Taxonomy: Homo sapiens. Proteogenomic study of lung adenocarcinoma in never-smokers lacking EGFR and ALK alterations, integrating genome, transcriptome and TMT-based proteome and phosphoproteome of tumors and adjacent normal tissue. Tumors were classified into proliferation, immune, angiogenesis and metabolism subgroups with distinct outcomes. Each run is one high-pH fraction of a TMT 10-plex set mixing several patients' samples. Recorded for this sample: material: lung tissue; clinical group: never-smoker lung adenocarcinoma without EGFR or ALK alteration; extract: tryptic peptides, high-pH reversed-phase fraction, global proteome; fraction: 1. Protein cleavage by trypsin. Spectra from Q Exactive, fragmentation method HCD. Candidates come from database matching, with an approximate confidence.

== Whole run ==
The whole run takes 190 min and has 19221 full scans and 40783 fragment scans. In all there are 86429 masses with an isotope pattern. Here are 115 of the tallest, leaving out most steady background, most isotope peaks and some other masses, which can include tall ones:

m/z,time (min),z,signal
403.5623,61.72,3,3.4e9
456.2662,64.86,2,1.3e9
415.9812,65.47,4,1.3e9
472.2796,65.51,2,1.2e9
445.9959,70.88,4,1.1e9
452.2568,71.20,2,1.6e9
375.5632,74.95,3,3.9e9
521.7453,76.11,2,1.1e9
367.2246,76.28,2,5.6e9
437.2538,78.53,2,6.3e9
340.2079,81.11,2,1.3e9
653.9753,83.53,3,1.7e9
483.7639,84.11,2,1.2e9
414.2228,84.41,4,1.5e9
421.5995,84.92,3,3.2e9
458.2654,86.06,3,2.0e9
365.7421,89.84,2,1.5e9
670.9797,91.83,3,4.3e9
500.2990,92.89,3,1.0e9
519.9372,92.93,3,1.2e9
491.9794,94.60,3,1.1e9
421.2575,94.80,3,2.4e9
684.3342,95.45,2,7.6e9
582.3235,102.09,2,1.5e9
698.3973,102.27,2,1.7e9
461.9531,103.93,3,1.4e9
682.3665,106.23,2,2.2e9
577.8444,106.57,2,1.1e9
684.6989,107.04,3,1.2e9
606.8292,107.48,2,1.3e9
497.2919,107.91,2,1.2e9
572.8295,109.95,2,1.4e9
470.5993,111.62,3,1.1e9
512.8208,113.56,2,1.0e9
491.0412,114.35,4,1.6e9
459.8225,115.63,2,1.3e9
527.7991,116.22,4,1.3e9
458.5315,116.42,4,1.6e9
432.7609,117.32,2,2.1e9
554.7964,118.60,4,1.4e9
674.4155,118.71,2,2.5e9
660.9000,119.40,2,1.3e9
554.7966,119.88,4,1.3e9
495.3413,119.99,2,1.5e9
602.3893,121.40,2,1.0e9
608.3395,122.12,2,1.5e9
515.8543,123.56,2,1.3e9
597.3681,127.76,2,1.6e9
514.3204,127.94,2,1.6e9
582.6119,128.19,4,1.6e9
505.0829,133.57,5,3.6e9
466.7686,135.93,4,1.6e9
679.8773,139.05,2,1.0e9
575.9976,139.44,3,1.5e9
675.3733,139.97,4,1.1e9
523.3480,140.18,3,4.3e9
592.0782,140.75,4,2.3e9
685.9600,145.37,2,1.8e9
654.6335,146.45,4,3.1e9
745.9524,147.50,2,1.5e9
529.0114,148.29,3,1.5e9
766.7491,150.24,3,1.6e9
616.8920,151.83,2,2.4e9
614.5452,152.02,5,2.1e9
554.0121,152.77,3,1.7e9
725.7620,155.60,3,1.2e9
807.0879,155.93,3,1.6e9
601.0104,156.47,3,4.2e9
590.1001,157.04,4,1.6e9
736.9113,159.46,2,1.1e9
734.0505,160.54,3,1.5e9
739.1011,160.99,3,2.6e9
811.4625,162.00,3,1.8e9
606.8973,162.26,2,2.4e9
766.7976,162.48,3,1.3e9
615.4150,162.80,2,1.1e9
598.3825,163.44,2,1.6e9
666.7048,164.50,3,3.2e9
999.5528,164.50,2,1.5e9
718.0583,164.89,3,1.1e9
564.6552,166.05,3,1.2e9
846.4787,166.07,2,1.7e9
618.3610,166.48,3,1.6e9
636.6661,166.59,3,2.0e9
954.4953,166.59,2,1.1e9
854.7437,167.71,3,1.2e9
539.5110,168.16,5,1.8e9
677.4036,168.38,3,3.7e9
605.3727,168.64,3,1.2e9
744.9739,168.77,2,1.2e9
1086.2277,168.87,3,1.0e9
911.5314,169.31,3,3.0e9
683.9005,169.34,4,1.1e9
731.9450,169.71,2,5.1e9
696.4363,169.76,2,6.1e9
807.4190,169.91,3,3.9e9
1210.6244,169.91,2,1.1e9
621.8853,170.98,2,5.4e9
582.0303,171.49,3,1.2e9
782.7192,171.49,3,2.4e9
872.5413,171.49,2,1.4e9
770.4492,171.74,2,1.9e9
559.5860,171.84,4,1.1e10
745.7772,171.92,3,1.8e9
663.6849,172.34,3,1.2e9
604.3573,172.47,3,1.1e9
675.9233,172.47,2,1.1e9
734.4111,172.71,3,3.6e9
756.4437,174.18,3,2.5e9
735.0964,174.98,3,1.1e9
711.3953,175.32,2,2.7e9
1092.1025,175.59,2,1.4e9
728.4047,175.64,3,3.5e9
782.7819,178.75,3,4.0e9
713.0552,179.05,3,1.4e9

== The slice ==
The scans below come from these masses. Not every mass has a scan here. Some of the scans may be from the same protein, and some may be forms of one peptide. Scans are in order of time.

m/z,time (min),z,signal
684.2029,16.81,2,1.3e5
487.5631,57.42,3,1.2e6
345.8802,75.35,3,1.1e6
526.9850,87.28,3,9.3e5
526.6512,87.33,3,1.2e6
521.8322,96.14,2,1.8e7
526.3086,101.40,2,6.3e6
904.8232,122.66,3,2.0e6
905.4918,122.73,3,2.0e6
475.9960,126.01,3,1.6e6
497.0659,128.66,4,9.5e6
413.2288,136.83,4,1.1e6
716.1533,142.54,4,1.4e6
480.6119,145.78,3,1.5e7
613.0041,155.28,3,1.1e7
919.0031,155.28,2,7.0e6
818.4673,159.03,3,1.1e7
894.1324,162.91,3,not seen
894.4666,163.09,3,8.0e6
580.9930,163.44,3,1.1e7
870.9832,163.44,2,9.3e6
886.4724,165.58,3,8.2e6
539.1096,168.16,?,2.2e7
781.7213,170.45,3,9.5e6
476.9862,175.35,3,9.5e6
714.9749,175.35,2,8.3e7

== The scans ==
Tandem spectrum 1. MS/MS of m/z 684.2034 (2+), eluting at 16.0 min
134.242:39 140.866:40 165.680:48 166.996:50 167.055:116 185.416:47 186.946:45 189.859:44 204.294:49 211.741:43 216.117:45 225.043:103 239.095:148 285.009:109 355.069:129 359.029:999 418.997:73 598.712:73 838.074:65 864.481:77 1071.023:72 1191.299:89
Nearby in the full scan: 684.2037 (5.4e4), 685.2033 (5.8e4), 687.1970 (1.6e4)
Peptide matches: no peptide assigned

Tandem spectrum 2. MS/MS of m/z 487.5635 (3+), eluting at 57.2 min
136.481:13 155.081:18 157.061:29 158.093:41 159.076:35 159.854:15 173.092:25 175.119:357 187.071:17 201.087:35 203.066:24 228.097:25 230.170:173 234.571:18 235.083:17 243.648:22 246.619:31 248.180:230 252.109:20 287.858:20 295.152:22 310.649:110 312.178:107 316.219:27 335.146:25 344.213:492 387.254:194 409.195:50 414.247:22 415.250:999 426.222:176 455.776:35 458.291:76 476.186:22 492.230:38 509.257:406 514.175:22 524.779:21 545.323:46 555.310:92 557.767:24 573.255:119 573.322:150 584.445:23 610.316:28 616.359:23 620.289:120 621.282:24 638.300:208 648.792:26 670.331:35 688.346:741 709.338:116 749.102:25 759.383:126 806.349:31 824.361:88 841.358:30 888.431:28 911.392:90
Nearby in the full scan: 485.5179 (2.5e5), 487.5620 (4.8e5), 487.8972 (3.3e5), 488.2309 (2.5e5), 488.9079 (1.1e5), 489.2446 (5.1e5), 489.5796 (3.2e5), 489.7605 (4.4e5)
Peptide matches:
1. [TMT6plex]-NAASDAEM[Oxidation]NHR | 0.99
Peak identities:
* 175.119 = y1
* 312.178 = y2
* 426.222 = y3
* 573.255 = y4
* 344.213 = b1
* 415.250 = b2
* 573.322 = b4
* 688.346 = b5
* 759.383 = b6
* 888.431 = b7
* 158.093 = y1-NH3
* 295.152 = y2-NH3
* 409.195 = y3-NH3
* 509.257 = y4-CH4SO
* 638.300 = y5-CH4SO
* 709.338 = y6-CH4SO
* 824.361 = y7-CH4SO
* 911.392 = y8-CH4SO
* 555.310 = b4-H2O
* 670.331 = b5-H2O
* 316.219 = a1
* 387.254 = a2
* 458.291 = a3
* 545.323 = a4
* 159.076 = AS internal
* 173.092 = AE-CO internal
* 187.071 = DA internal
* 201.087 = AE internal
* 203.066 = SD internal
* 252.109 = NH internal
* 230.170 = whole tag

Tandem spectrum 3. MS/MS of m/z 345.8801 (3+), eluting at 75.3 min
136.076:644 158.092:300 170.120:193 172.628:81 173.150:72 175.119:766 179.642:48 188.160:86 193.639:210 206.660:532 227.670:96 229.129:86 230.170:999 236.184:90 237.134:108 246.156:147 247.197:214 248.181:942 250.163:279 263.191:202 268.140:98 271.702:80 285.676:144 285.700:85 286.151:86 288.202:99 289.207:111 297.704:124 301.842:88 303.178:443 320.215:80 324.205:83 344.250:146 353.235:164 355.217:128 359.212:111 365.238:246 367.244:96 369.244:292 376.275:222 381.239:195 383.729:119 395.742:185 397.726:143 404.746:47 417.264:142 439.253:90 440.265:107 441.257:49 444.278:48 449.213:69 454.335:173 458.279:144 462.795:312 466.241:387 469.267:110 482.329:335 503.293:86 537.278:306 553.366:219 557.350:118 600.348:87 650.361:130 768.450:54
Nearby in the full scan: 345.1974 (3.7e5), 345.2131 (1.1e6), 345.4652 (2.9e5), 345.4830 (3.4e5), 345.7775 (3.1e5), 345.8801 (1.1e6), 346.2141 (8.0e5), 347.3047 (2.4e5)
Peptide matches:
1. [TMT6plex]-RIAYGAR | 0.99
Peak identities:
* 175.119 = y1
* 246.156 = y2
* 303.178 = y3
* 466.241 = y4
* 537.278 = y5
* 650.361 = y6
* 193.639 = b1++
* 285.700 = b3++
* 395.742 = b5++
* 158.092 = y1-NH3
* 229.129 = y2-NH3
* 286.151 = y3-NH3
* 449.213 = y4-NH3
* 482.329 = b2-NH3
* 553.366 = b3-NH3
* 136.076 = Y immonium
* 230.170 = whole tag

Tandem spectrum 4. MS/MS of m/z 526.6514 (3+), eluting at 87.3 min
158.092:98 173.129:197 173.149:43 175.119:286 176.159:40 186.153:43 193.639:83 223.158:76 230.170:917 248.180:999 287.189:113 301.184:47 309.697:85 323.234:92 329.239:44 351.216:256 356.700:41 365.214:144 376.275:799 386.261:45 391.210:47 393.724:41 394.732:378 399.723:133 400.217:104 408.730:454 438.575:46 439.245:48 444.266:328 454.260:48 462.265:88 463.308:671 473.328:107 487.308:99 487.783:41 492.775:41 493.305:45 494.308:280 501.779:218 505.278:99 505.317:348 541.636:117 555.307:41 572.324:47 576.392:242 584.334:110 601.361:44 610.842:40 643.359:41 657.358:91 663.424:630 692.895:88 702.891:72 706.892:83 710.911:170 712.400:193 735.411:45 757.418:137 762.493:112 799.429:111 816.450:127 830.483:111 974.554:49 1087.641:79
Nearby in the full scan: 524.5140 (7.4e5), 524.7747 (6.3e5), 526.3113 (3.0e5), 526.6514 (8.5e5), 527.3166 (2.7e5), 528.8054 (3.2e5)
Peptide matches:
1. [TMT6plex]-RSQQSVSLSK[TMT6plex] | 0.99
Peak identities:
* 376.275 = y1
* 463.308 = y2
* 576.392 = y3
* 663.424 = y4
* 762.493 = y5
* 193.639 = b1++
* 601.361 = b3
* 301.184 = b3++
* 365.214 = b4++
* 816.450 = b5
* 408.730 = b5++
* 501.779 = b7++
* 584.334 = b3-NH3
* 712.400 = b4-NH3
* 356.700 = b4-NH3++
* 799.429 = b5-NH3
* 399.723 = b5-H2O++
* 400.217 = b5-NH3++
* 492.775 = b7-H2O++
* 230.170 = whole tag

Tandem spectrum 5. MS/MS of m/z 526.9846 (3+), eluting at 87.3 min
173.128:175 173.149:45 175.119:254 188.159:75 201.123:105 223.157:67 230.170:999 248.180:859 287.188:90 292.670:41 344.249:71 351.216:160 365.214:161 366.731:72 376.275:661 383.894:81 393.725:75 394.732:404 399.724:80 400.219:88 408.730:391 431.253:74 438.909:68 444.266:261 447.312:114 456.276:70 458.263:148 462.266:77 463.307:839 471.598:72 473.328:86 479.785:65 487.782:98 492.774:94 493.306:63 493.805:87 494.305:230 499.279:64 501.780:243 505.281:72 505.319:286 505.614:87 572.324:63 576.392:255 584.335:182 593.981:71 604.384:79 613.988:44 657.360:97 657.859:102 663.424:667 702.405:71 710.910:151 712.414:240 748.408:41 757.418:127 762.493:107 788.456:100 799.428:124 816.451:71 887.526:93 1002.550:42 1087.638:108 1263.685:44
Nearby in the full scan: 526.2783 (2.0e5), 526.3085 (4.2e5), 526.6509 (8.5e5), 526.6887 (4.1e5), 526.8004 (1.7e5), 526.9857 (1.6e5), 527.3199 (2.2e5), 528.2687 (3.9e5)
Peptide matches:
1. [TMT6plex]-RSQQSVSLSK[TMT6plex] with an M+1 precursor | 0.99
Peak identities:
* 376.275 = y1
* 463.307 = y2
* 576.392 = y3
* 663.424 = y4
* 762.493 = y5
* 365.214 = b4++
* 816.451 = b5
* 408.730 = b5++
* 458.263 = b6++
* 1002.550 = b7
* 501.780 = b7++
* 1087.638 = y8-H2O
* 456.276 = b2-NH3
* 584.335 = b3-NH3
* 292.670 = b3-NH3++
* 799.428 = b5-NH3
* 399.724 = b5-H2O++
* 400.219 = b5-NH3++
* 492.774 = b7-H2O++
* 788.456 = a5
* 230.170 = whole tag

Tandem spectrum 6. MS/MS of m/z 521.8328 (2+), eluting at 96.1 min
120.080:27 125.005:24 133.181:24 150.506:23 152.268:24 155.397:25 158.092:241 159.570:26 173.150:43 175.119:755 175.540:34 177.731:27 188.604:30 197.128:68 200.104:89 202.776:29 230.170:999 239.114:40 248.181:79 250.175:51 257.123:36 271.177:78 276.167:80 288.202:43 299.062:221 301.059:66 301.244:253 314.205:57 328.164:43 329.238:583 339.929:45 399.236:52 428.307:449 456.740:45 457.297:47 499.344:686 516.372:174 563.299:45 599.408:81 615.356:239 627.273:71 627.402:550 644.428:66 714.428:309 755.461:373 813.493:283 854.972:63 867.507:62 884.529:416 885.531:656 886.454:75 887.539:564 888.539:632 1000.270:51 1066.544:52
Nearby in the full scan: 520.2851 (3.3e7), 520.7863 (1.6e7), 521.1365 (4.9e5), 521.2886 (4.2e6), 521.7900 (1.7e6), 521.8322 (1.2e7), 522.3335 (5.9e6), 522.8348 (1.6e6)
Peptide matches:
1. [TMT6plex]-VVAQQIR | 0.99
Peak identities:
* 175.119 = y1
* 288.202 = y2
* 615.356 = y5
* 714.428 = y6
* 329.238 = b1
* 428.307 = b2
* 499.344 = b3
* 627.402 = b4
* 755.461 = b5
* 158.092 = y1-NH3
* 271.177 = y2-NH3
* 399.236 = y3-NH3
* 301.244 = a1
* 599.408 = a4
* 200.104 = AQ internal
* 257.123 = QQ internal
* 328.164 = AQQ internal
* 230.170 = whole tag

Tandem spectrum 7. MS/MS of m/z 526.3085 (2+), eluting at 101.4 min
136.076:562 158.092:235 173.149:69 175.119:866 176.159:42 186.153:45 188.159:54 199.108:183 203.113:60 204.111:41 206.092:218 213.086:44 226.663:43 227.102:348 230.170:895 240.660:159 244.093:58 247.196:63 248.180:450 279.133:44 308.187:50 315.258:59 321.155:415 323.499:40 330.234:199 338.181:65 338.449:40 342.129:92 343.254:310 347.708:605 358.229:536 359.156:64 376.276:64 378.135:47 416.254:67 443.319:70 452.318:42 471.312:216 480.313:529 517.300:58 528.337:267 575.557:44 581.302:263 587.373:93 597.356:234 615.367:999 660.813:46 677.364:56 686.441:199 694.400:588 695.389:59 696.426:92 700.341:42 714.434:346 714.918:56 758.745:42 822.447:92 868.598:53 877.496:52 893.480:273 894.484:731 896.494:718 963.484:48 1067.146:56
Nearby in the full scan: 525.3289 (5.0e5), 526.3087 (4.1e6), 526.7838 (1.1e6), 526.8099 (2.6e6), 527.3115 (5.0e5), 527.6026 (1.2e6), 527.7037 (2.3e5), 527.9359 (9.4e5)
Peptide matches:
1. [TMT6plex]-QIGSVYR | 0.99
Peak identities:
* 175.119 = y1
* 338.181 = y2
* 581.302 = y5
* 358.229 = b1
* 471.312 = b2
* 528.337 = b3
* 615.367 = b4
* 714.434 = b5
* 877.496 = b6
* 158.092 = y1-NH3
* 321.155 = y2-NH3
* 677.364 = y6-NH3
* 597.356 = b4-H2O
* 696.426 = b5-H2O
* 330.234 = a1
* 443.319 = a2
* 587.373 = a4
* 686.441 = a5
* 517.300 = precursor-H2O++
* 136.076 = Y immonium
* 230.170 = whole tag

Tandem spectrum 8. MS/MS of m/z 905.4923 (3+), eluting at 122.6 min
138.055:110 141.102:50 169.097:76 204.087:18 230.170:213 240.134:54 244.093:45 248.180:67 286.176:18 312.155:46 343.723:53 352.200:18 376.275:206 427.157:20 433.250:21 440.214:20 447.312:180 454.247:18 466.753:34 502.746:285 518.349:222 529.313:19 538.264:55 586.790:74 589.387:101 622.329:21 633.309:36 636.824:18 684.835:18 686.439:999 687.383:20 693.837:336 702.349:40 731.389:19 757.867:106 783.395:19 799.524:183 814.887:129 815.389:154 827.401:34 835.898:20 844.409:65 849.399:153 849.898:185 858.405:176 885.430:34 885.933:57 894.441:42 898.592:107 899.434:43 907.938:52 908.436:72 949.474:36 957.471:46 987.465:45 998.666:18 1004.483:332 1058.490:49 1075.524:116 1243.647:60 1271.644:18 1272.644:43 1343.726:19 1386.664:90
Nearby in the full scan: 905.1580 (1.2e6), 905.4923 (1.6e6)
Peptide matches:
1. [TMT6plex]-SREESADAPVDQNSVVIPAAAK[TMT6plex] with an M+2 precursor | 0.99
Peak identities:
* 376.275 = y1
* 447.312 = y2
* 518.349 = y3
* 589.387 = y4
* 686.439 = y5
* 343.723 = y5++
* 799.524 = y6
* 898.592 = y7
* 731.389 = b4
* 1004.483 = b7
* 502.746 = b7++
* 1075.524 = b8
* 538.264 = b8++
* 586.790 = b9++
* 1271.644 = b10
* 1386.664 = b11
* 693.837 = b11++
* 757.867 = b12++
* 814.887 = b13++
* 858.405 = b14++
* 907.938 = b15++
* 957.471 = b16++
* 987.465 = b7-NH3
* 1058.490 = b8-NH3
* 684.835 = b11-H2O++
* 849.399 = b14-H2O++
* 849.898 = b14-NH3++
* 899.434 = b15-NH3++
* 1243.647 = a10
* 141.102 = AP-CO internal
* 169.097 = AP internal
* 240.134 = PAA internal
* 244.093 = DQ internal
* 286.176 = SVV internal
* 312.155 = PVD internal
* 440.214 = PVDQ internal
* 230.170 = whole tag
* 815.389 = b13++ isotope
* 908.436 = b15++ isotope
* 1272.644 = b10 isotope

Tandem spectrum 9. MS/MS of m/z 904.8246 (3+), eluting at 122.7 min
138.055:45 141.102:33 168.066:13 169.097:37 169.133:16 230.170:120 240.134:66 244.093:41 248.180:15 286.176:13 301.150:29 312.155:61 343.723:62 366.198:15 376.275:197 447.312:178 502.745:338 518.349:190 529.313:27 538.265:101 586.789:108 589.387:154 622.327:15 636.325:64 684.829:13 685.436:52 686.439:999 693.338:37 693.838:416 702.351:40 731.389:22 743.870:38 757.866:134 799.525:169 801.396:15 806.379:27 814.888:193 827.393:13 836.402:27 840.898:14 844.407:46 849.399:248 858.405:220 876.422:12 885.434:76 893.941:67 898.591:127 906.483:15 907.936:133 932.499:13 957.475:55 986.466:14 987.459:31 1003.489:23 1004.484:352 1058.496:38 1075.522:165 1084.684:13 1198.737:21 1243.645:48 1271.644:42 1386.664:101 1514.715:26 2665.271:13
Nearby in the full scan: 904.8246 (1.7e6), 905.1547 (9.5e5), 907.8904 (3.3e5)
Peptide matches:
1. [TMT6plex]-SREESADAPVDQNSVVIPAAAK[TMT6plex] | 0.99
Peak identities:
* 376.275 = y1
* 447.312 = y2
* 518.349 = y3
* 589.387 = y4
* 686.439 = y5
* 343.723 = y5++
* 799.525 = y6
* 898.591 = y7
* 1084.684 = y9
* 1198.737 = y10
* 731.389 = b4
* 366.198 = b4++
* 1004.484 = b7
* 502.745 = b7++
* 1075.522 = b8
* 538.265 = b8++
* 586.789 = b9++
* 1271.644 = b10
* 636.325 = b10++
* 1386.664 = b11
* 693.838 = b11++
* 1514.715 = b12
* 757.866 = b12++
* 814.888 = b13++
* 858.405 = b14++
* 907.936 = b15++
* 957.475 = b16++
* 801.396 = b5-NH3
* 986.466 = b7-H2O
* 987.459 = b7-NH3
* 1058.496 = b8-NH3
* 684.829 = b11-H2O++
* 806.379 = b13-NH3++
* 849.399 = b14-H2O++
* 1243.645 = a10
* 141.102 = AP-CO internal
* 169.097 = AP internal
* 240.134 = PAA internal
* 244.093 = DQ internal
* 286.176 = SVV internal
* 301.150 = NSV internal
* 312.155 = PVD internal
* 230.170 = whole tag

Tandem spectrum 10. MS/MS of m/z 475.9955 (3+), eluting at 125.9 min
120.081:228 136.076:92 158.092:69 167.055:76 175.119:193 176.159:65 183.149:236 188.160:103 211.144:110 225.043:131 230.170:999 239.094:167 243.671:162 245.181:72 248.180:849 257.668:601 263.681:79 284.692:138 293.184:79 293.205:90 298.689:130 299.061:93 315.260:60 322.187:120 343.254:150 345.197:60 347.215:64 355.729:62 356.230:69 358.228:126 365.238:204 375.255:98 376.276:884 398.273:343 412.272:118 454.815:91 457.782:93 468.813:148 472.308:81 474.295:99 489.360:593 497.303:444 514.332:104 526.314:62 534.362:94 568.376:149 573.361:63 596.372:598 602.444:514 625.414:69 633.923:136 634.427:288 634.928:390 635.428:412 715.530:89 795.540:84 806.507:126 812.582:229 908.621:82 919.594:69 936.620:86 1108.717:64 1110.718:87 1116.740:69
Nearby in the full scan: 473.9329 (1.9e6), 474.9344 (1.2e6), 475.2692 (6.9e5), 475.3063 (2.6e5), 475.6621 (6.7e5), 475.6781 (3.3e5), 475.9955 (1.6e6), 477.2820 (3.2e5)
Peptide matches:
1. [TMT6plex]-QRVPILLK[TMT6plex] with an M+1 precursor | 0.99
Peak identities:
* 376.276 = y1
* 489.360 = y2
* 245.181 = y2++
* 602.444 = y3
* 715.530 = y4
* 812.582 = y5
* 358.228 = b1
* 514.332 = b2
* 257.668 = b2++
* 355.729 = b4++
* 412.272 = b5++
* 936.620 = b6
* 468.813 = b6++
* 497.303 = b2-NH3
* 596.372 = b3-NH3
* 298.689 = b3-NH3++
* 347.215 = b4-NH3++
* 806.507 = b5-NH3
* 919.594 = b6-NH3
* 908.621 = a6
* 183.149 = PI-CO internal
* 211.144 = PI internal
* 230.170 = whole tag
* 356.230 = b4++ isotope

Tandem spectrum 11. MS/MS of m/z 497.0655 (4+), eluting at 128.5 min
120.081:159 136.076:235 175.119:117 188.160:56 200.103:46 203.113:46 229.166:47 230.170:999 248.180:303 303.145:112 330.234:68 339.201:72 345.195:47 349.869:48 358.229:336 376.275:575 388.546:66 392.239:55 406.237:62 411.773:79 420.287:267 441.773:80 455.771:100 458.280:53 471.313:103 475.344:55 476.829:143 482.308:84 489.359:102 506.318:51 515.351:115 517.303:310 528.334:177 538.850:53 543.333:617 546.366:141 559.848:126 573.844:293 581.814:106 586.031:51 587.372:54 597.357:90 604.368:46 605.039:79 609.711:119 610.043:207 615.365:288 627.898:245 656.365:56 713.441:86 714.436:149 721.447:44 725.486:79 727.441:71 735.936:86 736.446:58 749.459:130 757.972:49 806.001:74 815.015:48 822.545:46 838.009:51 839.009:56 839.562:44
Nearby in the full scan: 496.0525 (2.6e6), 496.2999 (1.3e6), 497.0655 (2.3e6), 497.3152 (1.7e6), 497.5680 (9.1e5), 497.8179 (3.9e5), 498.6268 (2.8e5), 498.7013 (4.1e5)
Against scan 7, this peptide measures about 933.63 Da heavier. Recurring here: that scan's b1, b2, b3, b4 and b5.
Peptide matches:
1. [TMT6plex]-QIGSVYRLPPLRK[TMT6plex] | 0.99
Peak identities:
* 376.275 = y1
* 839.562 = y5
* 420.287 = y5++
* 476.829 = y6++
* 757.972 = y11++
* 358.229 = b1
* 471.313 = b2
* 528.334 = b3
* 615.365 = b4
* 714.436 = b5
* 517.303 = b7++
* 573.844 = b8++
* 727.441 = b11++
* 515.351 = y2-NH3
* 725.486 = y4-NH3
* 822.545 = y5-NH3
* 411.773 = y5-NH3++
* 546.366 = y7-NH3++
* 627.898 = y8-NH3++
* 749.459 = y11-NH3++
* 806.001 = y12-NH3++
* 597.357 = b4-H2O
* 330.234 = a1
* 587.372 = a4
* 136.076 = Y immonium
* 230.170 = whole tag

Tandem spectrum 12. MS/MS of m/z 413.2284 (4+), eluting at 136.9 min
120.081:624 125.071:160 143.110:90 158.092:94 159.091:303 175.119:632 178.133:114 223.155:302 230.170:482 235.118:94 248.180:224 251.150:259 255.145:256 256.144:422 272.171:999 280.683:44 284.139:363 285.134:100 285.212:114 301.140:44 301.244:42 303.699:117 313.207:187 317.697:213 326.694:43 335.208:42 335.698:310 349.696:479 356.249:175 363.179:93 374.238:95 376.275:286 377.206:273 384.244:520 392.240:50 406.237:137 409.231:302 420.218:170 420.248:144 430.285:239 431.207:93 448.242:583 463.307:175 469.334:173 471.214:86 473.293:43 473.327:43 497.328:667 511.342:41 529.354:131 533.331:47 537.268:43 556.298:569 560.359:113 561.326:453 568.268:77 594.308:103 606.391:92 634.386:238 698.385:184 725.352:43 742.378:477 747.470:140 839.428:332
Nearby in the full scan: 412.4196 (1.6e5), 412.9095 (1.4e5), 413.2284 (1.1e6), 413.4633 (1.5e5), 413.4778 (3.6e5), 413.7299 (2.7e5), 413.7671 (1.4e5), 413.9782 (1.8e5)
Peptide matches:
1. [TMT6plex]-M[Oxidation]ALHLPWFHPR | 0.99
Peak identities:
* 175.119 = y1
* 272.171 = y2
* 409.231 = y3
* 556.298 = y4
* 742.378 = y5
* 839.428 = y6
* 420.218 = y6++
* 377.206 = b1
* 448.242 = b2
* 561.326 = b3
* 698.385 = b4
* 349.696 = b4++
* 406.237 = b5++
* 158.092 = y1-NH3
* 255.145 = y2-NH3
* 725.352 = y5-NH3
* 363.179 = y5-NH3++
* 384.244 = b2-CH4SO
* 497.328 = b3-CH4SO
* 634.386 = b4-CH4SO
* 747.470 = b5-CH4SO
* 420.248 = a2
* 533.331 = a3
* 223.155 = LH-CO internal
* 235.118 = HP internal
* 251.150 = LH internal
* 256.144 = PW-CO internal
* 284.139 = PW internal
* 285.134 = FH internal
* 431.207 = PWF internal
* 471.214 = WFH internal
* 568.268 = PWFH internal
* 120.081 = F immonium
* 159.091 = W immonium
* 230.170 = whole tag

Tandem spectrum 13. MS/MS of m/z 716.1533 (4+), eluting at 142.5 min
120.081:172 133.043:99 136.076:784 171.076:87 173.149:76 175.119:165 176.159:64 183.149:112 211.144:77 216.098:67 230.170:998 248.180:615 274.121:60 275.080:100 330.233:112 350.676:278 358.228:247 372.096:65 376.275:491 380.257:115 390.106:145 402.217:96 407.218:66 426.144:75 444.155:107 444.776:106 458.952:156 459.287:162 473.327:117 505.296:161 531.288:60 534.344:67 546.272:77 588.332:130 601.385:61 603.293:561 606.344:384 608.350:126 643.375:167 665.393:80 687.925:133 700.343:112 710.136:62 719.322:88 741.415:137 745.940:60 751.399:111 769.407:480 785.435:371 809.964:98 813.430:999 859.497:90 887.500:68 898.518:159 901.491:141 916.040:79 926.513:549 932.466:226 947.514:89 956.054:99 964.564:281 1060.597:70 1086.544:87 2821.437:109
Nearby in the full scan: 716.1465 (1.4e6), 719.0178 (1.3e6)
Peptide matches:
1. [TMT6plex]-QFTYYPLVEDK[TMT6plex]EEVQRK[TMT6plex] with an M+2 precursor | 0.99
Peak identities:
* 376.275 = y1
* 380.257 = y4++
* 444.776 = y5++
* 687.925 = y7++
* 458.952 = y7+++
* 809.964 = y9++
* 859.497 = y10++
* 916.040 = y11++
* 964.564 = y12++
* 643.375 = y12+++
* 358.228 = b1
* 505.296 = b2
* 606.344 = b3
* 769.407 = b4
* 932.466 = b5
* 956.054 = y12-NH3++
* 588.332 = b3-H2O
* 751.399 = b4-H2O
* 330.233 = a1
* 741.415 = a4
* 120.081 = F immonium
* 136.076 = Y immonium
* 230.170 = whole tag
* 459.287 = y7+++ isotope

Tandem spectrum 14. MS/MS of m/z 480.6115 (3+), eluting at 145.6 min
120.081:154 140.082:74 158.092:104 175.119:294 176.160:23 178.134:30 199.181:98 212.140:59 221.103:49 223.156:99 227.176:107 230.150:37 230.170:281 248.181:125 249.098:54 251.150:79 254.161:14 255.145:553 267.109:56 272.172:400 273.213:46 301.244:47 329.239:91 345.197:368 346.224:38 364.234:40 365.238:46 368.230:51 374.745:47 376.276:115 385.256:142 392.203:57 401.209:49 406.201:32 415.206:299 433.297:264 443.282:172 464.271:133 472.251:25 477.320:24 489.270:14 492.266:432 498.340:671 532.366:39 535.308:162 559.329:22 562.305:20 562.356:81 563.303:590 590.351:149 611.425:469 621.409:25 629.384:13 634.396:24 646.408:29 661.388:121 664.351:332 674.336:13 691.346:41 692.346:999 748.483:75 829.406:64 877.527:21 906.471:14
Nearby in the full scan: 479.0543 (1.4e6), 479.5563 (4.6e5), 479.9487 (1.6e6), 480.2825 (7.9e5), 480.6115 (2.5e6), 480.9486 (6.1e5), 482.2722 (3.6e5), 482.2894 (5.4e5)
Peptide matches:
1. [TMT6plex]-DFAEHLLIPR | 0.99
Peak identities:
* 175.119 = y1
* 272.172 = y2
* 385.256 = y3
* 498.340 = y4
* 611.425 = y5
* 748.483 = y6
* 374.745 = y6++
* 877.527 = y7
* 345.197 = b1
* 492.266 = b2
* 563.303 = b3
* 692.346 = b4
* 829.406 = b5
* 415.206 = b5++
* 158.092 = y1-NH3
* 254.161 = y2-H2O
* 255.145 = y2-NH3
* 368.230 = y3-NH3
* 674.336 = b4-H2O
* 406.201 = b5-H2O++
* 464.271 = a2
* 535.308 = a3
* 664.351 = a4
* 199.181 = LL-CO internal
* 223.156 = HL-CO internal
* 227.176 = LL internal
* 249.098 = EH-H2O internal
* 251.150 = HL internal
* 267.109 = EH internal
* 364.234 = HLL internal
* 477.320 = HLLI internal
* 120.081 = F immonium
* 230.170 = whole tag

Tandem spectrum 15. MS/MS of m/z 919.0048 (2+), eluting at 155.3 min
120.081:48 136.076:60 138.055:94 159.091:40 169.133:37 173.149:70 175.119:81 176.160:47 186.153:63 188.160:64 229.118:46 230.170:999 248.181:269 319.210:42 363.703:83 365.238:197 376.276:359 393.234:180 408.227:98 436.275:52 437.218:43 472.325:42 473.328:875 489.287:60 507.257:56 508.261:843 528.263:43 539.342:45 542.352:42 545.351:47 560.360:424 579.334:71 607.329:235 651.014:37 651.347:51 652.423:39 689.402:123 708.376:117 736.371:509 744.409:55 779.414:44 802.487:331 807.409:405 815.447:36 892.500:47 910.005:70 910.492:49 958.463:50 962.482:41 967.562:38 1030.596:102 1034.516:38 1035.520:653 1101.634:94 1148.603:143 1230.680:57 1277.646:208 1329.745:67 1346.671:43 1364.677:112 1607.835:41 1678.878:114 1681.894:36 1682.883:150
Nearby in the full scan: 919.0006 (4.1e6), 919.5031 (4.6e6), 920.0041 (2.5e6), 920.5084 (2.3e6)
Peptide matches:
1. [TMT6plex]-YDVEALDLESPK[TMT6plex] | 0.99
Peak identities:
* 376.276 = y1
* 473.328 = y2
* 560.360 = y3
* 689.402 = y4
* 802.487 = y5
* 1030.596 = y7
* 1101.634 = y8
* 1230.680 = y9
* 1329.745 = y10
* 393.234 = b1
* 508.261 = b2
* 607.329 = b3
* 736.371 = b4
* 807.409 = b5
* 1035.520 = b7
* 1148.603 = b8
* 1277.646 = b9
* 1364.677 = b10
* 542.352 = y3-H2O
* 1346.671 = b10-H2O
* 365.238 = a1
* 579.334 = a3
* 708.376 = a4
* 779.414 = a5
* 910.005 = precursor-H2O++
* 910.492 = precursor-NH3++
* 229.118 = VE internal
* 136.076 = Y immonium
* 230.170 = whole tag

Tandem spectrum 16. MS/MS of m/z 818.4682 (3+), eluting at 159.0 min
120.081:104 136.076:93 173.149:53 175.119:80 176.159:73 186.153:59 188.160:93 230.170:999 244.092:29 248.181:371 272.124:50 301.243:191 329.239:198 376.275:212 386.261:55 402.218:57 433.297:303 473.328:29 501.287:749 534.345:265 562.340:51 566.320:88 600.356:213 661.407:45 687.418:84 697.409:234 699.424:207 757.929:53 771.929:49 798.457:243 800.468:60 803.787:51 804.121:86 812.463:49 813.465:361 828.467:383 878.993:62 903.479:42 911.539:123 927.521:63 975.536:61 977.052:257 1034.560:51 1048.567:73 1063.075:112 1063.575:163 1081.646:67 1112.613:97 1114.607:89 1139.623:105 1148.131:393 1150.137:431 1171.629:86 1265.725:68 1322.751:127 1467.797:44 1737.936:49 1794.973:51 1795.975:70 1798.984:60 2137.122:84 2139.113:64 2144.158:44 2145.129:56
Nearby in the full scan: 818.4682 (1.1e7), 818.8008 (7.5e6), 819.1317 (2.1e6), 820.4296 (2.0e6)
Peptide matches:
1. [TMT6plex]-VGDVVEFRGPSGLLTYTGK[TMT6plex] | 0.99
Peak identities:
* 376.275 = y1
* 433.297 = y2
* 534.345 = y3
* 697.409 = y4
* 798.457 = y5
* 911.539 = y6
* 1081.646 = y8
* 1265.725 = y10
* 1322.751 = y11
* 813.465 = y13++
* 927.521 = y15++
* 977.052 = y16++
* 1034.560 = y17++
* 1063.075 = y18++
* 329.239 = b1
* 386.261 = b2
* 501.287 = b3
* 600.356 = b4
* 699.424 = b5
* 828.467 = b6
* 975.536 = b7
* 566.320 = b8++
* 771.929 = b13++
* 878.993 = b15++
* 1737.936 = y14-NH3
* 1114.607 = b8-NH3
* 1171.629 = b9-NH3
* 301.243 = a1
* 800.468 = a6
* 812.463 = precursor-H2O+++
* 272.124 = GDV internal
* 120.081 = F immonium
* 136.076 = Y immonium
* 230.170 = whole tag
* 1063.575 = y18++ isotope

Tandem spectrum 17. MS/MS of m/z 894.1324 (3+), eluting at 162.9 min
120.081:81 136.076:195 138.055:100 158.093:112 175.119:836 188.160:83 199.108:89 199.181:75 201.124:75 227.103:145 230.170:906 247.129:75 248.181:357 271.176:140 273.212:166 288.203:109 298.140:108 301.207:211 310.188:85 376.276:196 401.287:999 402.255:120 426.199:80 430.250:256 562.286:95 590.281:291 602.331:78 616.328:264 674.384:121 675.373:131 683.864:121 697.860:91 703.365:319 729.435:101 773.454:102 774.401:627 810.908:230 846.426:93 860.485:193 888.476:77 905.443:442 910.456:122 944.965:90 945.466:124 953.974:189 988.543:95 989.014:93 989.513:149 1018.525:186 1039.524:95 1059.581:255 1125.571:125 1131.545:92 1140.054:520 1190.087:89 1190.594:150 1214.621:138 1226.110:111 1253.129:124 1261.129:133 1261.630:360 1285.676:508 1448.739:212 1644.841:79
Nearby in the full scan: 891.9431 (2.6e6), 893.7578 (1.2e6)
Peptide matches:
1. [TMT6plex]-AEC[Carbamidomethyl]LAMLGRYPEAQSVASDILR with an M+1 precursor | 0.99
Peak identities:
* 175.119 = y1
* 288.203 = y2
* 401.287 = y3
* 674.384 = y6
* 773.454 = y7
* 860.485 = y8
* 988.543 = y9
* 1059.581 = y10
* 1285.676 = y12
* 1448.739 = y13
* 989.014 = y18++
* 1125.571 = y20++
* 1190.087 = y21++
* 301.207 = b1
* 430.250 = b2
* 590.281 = b3
* 703.365 = b4
* 774.401 = b5
* 905.443 = b6
* 1018.525 = b7
* 616.328 = b9++
* 697.860 = b10++
* 810.908 = b12++
* 846.426 = b13++
* 910.456 = b14++
* 953.974 = b15++
* 1140.054 = b19++
* 1253.129 = b21++
* 158.093 = y1-NH3
* 271.176 = y2-NH3
* 1644.841 = y15-NH3
* 1214.621 = b9-NH3
* 944.965 = b15-H2O++
* 945.466 = b15-NH3++
* 1131.545 = b19-NH3++
* 273.212 = a1
* 402.255 = a2
* 562.286 = a3
* 675.373 = a4
* 199.108 = PE-CO internal
* 227.103 = PE internal
* 298.140 = PEA internal
* 426.199 = PEAQ internal
* 136.076 = Y immonium
* 230.170 = whole tag
* 989.513 = y18++ isotope
* 1190.594 = y21++ isotope

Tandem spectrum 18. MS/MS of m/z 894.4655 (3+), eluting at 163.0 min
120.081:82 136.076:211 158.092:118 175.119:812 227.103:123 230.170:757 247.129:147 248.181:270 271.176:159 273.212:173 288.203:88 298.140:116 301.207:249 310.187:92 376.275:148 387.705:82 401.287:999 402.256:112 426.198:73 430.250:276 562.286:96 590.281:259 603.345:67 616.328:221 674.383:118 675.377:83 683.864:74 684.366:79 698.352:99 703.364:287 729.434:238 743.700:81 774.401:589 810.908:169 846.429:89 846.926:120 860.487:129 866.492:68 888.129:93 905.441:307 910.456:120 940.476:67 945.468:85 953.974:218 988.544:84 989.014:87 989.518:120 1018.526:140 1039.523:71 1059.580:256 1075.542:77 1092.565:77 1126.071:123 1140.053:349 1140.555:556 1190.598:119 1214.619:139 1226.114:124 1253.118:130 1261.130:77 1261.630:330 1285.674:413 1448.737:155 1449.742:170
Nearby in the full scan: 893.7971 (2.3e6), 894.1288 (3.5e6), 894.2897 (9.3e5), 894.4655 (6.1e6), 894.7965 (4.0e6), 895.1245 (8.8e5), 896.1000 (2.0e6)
Peptide matches:
1. [TMT6plex]-AEC[Carbamidomethyl]LAMLGRYPEAQSVASDILR with an M+2 precursor | 0.99
Peak identities:
* 175.119 = y1
* 288.203 = y2
* 401.287 = y3
* 603.345 = y5
* 674.383 = y6
* 860.487 = y8
* 988.544 = y9
* 1059.580 = y10
* 1285.674 = y12
* 1448.737 = y13
* 989.014 = y18++
* 301.207 = b1
* 430.250 = b2
* 590.281 = b3
* 703.364 = b4
* 774.401 = b5
* 905.441 = b6
* 1018.526 = b7
* 1075.542 = b8
* 616.328 = b9++
* 810.908 = b12++
* 846.429 = b13++
* 910.456 = b14++
* 953.974 = b15++
* 1140.053 = b19++
* 158.092 = y1-NH3
* 271.176 = y2-NH3
* 1214.619 = b9-NH3
* 273.212 = a1
* 402.256 = a2
* 562.286 = a3
* 888.129 = precursor-NH3+++
* 227.103 = PE internal
* 298.140 = PEA internal
* 426.198 = PEAQ internal
* 136.076 = Y immonium
* 230.170 = whole tag
* 846.926 = b13++ isotope
* 989.518 = y18++ isotope
* 1140.555 = b19++ isotope
* 1449.742 = y13 isotope

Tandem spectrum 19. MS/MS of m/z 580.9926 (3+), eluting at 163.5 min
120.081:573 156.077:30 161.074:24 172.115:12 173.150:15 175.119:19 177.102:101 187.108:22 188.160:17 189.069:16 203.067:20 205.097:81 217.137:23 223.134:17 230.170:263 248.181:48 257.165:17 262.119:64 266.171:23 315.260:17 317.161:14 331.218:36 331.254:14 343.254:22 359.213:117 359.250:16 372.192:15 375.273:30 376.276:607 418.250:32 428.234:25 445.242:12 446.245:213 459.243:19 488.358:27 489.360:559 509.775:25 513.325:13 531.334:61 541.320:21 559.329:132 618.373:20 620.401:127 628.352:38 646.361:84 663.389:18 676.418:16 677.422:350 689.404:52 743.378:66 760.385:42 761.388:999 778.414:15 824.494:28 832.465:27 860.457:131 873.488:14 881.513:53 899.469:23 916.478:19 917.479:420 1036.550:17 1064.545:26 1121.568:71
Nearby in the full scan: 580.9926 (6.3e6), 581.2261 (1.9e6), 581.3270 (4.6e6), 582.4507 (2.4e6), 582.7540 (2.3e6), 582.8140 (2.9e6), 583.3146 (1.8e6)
Peptide matches:
1. [TMT6plex]-ESISDVGFGMLK[TMT6plex] | 0.99
Peak identities:
* 376.276 = y1
* 489.360 = y2
* 620.401 = y3
* 677.422 = y4
* 824.494 = y5
* 881.513 = y6
* 359.213 = b1
* 446.245 = b2
* 559.329 = b3
* 646.361 = b4
* 761.388 = b5
* 860.457 = b6
* 917.479 = b7
* 1064.545 = b8
* 1121.568 = b9
* 359.250 = y1-NH3
* 428.234 = b2-H2O
* 541.320 = b3-H2O
* 628.352 = b4-H2O
* 743.378 = b5-H2O
* 899.469 = b7-H2O
* 331.218 = a1
* 418.250 = a2
* 531.334 = a3
* 832.465 = a6
* 1036.550 = a8
* 161.074 = GM-CO internal
* 177.102 = GF-CO internal
* 189.069 = GM internal
* 203.067 = SD internal
* 205.097 = GF internal
* 262.119 = GFG internal
* 120.081 = F immonium
* 230.170 = whole tag

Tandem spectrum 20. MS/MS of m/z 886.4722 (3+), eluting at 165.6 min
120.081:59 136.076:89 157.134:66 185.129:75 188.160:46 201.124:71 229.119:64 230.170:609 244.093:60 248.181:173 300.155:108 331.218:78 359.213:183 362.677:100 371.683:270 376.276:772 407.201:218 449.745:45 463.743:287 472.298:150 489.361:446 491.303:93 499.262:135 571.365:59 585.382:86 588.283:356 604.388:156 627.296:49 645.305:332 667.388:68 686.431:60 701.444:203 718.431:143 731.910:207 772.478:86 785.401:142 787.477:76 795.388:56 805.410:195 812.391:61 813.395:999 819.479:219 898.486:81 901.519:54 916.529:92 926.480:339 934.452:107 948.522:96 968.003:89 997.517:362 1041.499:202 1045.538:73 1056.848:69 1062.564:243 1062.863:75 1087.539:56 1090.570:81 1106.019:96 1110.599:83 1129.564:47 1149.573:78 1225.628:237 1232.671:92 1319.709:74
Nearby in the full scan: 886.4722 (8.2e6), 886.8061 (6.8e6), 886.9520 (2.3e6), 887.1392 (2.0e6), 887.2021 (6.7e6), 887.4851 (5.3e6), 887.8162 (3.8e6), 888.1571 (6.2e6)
Peptide matches:
1. [TMT6plex]-GGEDGPAIAIDLSGINETNDLK[TMT6plex] | 0.99
Peak identities:
* 376.276 = y1
* 489.361 = y2
* 604.388 = y3
* 718.431 = y4
* 819.479 = y5
* 948.522 = y6
* 1062.564 = y7
* 1232.671 = y9
* 1319.709 = y10
* 588.283 = b4
* 645.305 = b5
* 813.395 = b7
* 926.480 = b8
* 997.517 = b9
* 1110.599 = b10
* 1225.628 = b11
* 1045.538 = y7-NH3
* 627.296 = b5-H2O
* 795.388 = b7-H2O
* 785.401 = a7
* 898.486 = a8
* 157.134 = AI-CO internal
* 185.129 = AI internal
* 201.124 = LS internal
* 229.119 = ID internal
* 244.093 = NE internal
* 300.155 = AID internal
* 230.170 = whole tag

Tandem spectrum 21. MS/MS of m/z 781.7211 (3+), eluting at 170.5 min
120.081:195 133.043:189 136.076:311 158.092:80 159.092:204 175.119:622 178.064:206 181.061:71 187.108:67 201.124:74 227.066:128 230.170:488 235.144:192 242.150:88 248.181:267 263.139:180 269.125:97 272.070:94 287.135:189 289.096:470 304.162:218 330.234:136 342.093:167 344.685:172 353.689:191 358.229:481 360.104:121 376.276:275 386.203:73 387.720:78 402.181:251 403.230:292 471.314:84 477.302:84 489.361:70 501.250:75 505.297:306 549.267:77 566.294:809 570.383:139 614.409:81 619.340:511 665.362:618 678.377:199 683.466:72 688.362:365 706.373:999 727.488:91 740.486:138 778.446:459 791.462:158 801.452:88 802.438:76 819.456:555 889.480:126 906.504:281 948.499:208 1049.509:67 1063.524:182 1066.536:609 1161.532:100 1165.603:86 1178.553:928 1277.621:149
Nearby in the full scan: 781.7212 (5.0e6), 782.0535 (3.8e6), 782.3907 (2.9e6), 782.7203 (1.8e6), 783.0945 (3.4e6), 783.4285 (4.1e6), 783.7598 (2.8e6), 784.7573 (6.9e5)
Peptide matches:
1. [TMT6plex]-QFNSIEDDVC[Carbamidomethyl]QLVYVER | 0.99
Peak identities:
* 175.119 = y1
* 304.162 = y2
* 403.230 = y3
* 566.294 = y4
* 665.362 = y5
* 778.446 = y6
* 906.504 = y7
* 1066.536 = y8
* 1165.603 = y9
* 358.229 = b1
* 505.297 = b2
* 619.340 = b3
* 706.373 = b4
* 819.456 = b5
* 948.499 = b6
* 1063.524 = b7
* 1178.553 = b8
* 1277.621 = b9
* 158.092 = y1-NH3
* 287.135 = y2-NH3
* 386.203 = y3-NH3
* 549.267 = y4-NH3
* 889.480 = y7-NH3
* 1049.509 = y8-NH3
* 688.362 = b4-H2O
* 801.452 = b5-H2O
* 1161.532 = b8-NH3
* 330.234 = a1
* 477.302 = a2
* 678.377 = a4
* 791.462 = a5
* 201.124 = SI internal
* 235.144 = VY-CO internal
* 242.150 = QL internal
* 263.139 = VY internal
* 289.096 = C[Carbamidomethyl]Q internal
* 342.093 = EDD-H2O internal
* 360.104 = EDD internal
* 402.181 = C[Carbamidomethyl]QL internal
* 501.250 = VC[Carbamidomethyl]QL internal
* 120.081 = F immonium
* 133.043 = C(cam) immonium
* 136.076 = Y immonium
* 230.170 = whole tag

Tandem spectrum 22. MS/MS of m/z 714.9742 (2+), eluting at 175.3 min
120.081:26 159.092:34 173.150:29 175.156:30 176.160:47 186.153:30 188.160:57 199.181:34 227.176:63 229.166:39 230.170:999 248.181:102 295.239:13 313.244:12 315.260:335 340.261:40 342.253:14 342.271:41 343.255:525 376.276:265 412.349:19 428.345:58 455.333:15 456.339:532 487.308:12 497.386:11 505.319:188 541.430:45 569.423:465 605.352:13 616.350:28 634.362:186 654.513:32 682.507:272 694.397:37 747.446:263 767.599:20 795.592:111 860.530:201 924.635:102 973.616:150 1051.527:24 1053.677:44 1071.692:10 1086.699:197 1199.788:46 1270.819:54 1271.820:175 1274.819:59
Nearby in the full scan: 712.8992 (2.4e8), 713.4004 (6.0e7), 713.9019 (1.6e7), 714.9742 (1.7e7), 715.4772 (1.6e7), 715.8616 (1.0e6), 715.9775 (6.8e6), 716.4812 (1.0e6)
Peptide matches:
1. [TMT6plex]-ILLLLEEK[TMT6plex] | 0.99
Peak identities:
* 376.276 = y1
* 505.319 = y2
* 634.362 = y3
* 747.446 = y4
* 860.530 = y5
* 973.616 = y6
* 487.308 = y6++
* 1086.699 = y7
* 343.255 = b1
* 456.339 = b2
* 569.423 = b3
* 682.507 = b4
* 795.592 = b5
* 924.635 = b6
* 1053.677 = b7
* 616.350 = y3-H2O
* 315.260 = a1
* 428.345 = a2
* 541.430 = a3
* 654.513 = a4
* 767.599 = a5
* 199.181 = LL-CO internal
* 227.176 = LL internal
* 340.261 = LLL internal
* 230.170 = whole tag

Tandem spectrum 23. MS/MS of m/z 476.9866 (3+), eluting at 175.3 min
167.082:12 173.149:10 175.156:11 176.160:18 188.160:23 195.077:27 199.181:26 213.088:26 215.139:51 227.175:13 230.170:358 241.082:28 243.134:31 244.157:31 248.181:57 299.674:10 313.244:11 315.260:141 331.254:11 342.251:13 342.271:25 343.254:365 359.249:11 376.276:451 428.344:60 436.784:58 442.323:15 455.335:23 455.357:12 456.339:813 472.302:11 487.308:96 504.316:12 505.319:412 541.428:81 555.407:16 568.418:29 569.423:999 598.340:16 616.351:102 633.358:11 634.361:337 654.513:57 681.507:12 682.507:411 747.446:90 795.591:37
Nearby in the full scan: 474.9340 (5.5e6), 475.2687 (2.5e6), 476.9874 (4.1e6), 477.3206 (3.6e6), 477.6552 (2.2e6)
Same neutral mass as scan 22, at another charge and at about the same time. The peaks in common include that scan's b3, b4, b5, y1, y2, y3, y4 and y6++.
Peptide matches:
1. [TMT6plex]-ILLLLEEK[TMT6plex] | 0.99
Peak identities:
* 376.276 = y1
* 505.319 = y2
* 634.361 = y3
* 747.446 = y4
* 487.308 = y6++
* 343.254 = b1
* 456.339 = b2
* 569.423 = b3
* 682.507 = b4
* 795.591 = b5
* 359.249 = y1-NH3
* 244.157 = y2-H2O++
* 616.351 = y3-H2O
* 315.260 = a1
* 428.344 = a2
* 541.428 = a3
* 654.513 = a4
* 199.181 = LL-CO internal
* 215.139 = LE-CO internal
* 227.175 = LL internal
* 243.134 = LE internal
* 230.170 = whole tag

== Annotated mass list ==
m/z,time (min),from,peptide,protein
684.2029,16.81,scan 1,unknown,-
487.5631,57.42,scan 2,[TMT6plex]-NAASDAEM[Oxidation]NHR,AKAP13
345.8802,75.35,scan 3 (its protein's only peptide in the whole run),[TMT6plex]-RIAYGAR,ETFDH (rests on one peptide)
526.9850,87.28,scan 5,[TMT6plex]-RSQQSVSLSK[TMT6plex] with an M+1 precursor,AKAP13
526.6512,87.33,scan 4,[TMT6plex]-RSQQSVSLSK[TMT6plex],AKAP13
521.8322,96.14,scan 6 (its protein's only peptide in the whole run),[TMT6plex]-VVAQQIR,IDUA (rests on one peptide)
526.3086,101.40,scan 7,[TMT6plex]-QIGSVYR,HRG
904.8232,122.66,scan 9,[TMT6plex]-SREESADAPVDQNSVVIPAAAK[TMT6plex],AKAP13
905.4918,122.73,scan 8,[TMT6plex]-SREESADAPVDQNSVVIPAAAK[TMT6plex] with an M+2 precursor,AKAP13
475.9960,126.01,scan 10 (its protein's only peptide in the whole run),[TMT6plex]-QRVPILLK[TMT6plex] with an M+1 precursor,EIF4G3 (rests on one peptide)
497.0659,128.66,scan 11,[TMT6plex]-QIGSVYRLPPLRK[TMT6plex],HRG
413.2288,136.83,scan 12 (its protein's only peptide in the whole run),[TMT6plex]-M[Oxidation]ALHLPWFHPR,CDCP1 (rests on one peptide)
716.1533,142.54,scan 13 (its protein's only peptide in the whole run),[TMT6plex]-QFTYYPLVEDK[TMT6plex]EEVQRK[TMT6plex] with an M+2 precursor,NFKB2 (rests on one peptide)
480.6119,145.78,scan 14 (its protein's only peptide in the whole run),[TMT6plex]-DFAEHLLIPR,PROZ (rests on one peptide)
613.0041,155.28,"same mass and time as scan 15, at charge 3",[TMT6plex]-YDVEALDLESPK[TMT6plex],HRG
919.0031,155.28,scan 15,[TMT6plex]-YDVEALDLESPK[TMT6plex],HRG
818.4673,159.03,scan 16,[TMT6plex]-VGDVVEFRGPSGLLTYTGK[TMT6plex],CYB5R1
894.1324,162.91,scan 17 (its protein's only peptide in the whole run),[TMT6plex]-AEC[Carbamidomethyl]LAMLGRYPEAQSVASDILR with an M+1 precursor,DNAJC7 (rests on one peptide)
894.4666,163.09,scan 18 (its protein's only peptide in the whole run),[TMT6plex]-AEC[Carbamidomethyl]LAMLGRYPEAQSVASDILR with an M+2 precursor,DNAJC7 (rests on one peptide)
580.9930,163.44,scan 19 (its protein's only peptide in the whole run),[TMT6plex]-ESISDVGFGMLK[TMT6plex],AGPS (rests on one peptide)
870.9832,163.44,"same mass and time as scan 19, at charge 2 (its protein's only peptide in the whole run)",[TMT6plex]-ESISDVGFGMLK[TMT6plex],AGPS (rests on one peptide)
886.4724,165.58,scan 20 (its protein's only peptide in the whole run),[TMT6plex]-GGEDGPAIAIDLSGINETNDLK[TMT6plex],PLS1 (rests on one peptide)
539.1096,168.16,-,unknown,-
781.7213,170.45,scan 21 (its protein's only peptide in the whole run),[TMT6plex]-QFNSIEDDVC[Carbamidomethyl]QLVYVER,BRAP (rests on one peptide)
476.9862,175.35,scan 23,[TMT6plex]-ILLLLEEK[TMT6plex],AKAP13
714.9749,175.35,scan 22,[TMT6plex]-ILLLLEEK[TMT6plex],AKAP13

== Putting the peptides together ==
- Scans 2, 4, 5, 8, 9, 22 and 23: 4 peptides of A-kinase anchor protein 13 (AKAP13, Q12802). These scans cover residues 573-594, 1571-1581, 1894-1903 and 2372-2379 of its 2813 residues.
- Scans 7, 11 and 15: 3 peptides of Histidine-rich glycoprotein (HRG, P04196). These scans cover residues 224-235 and 454-466 of its 525 residues.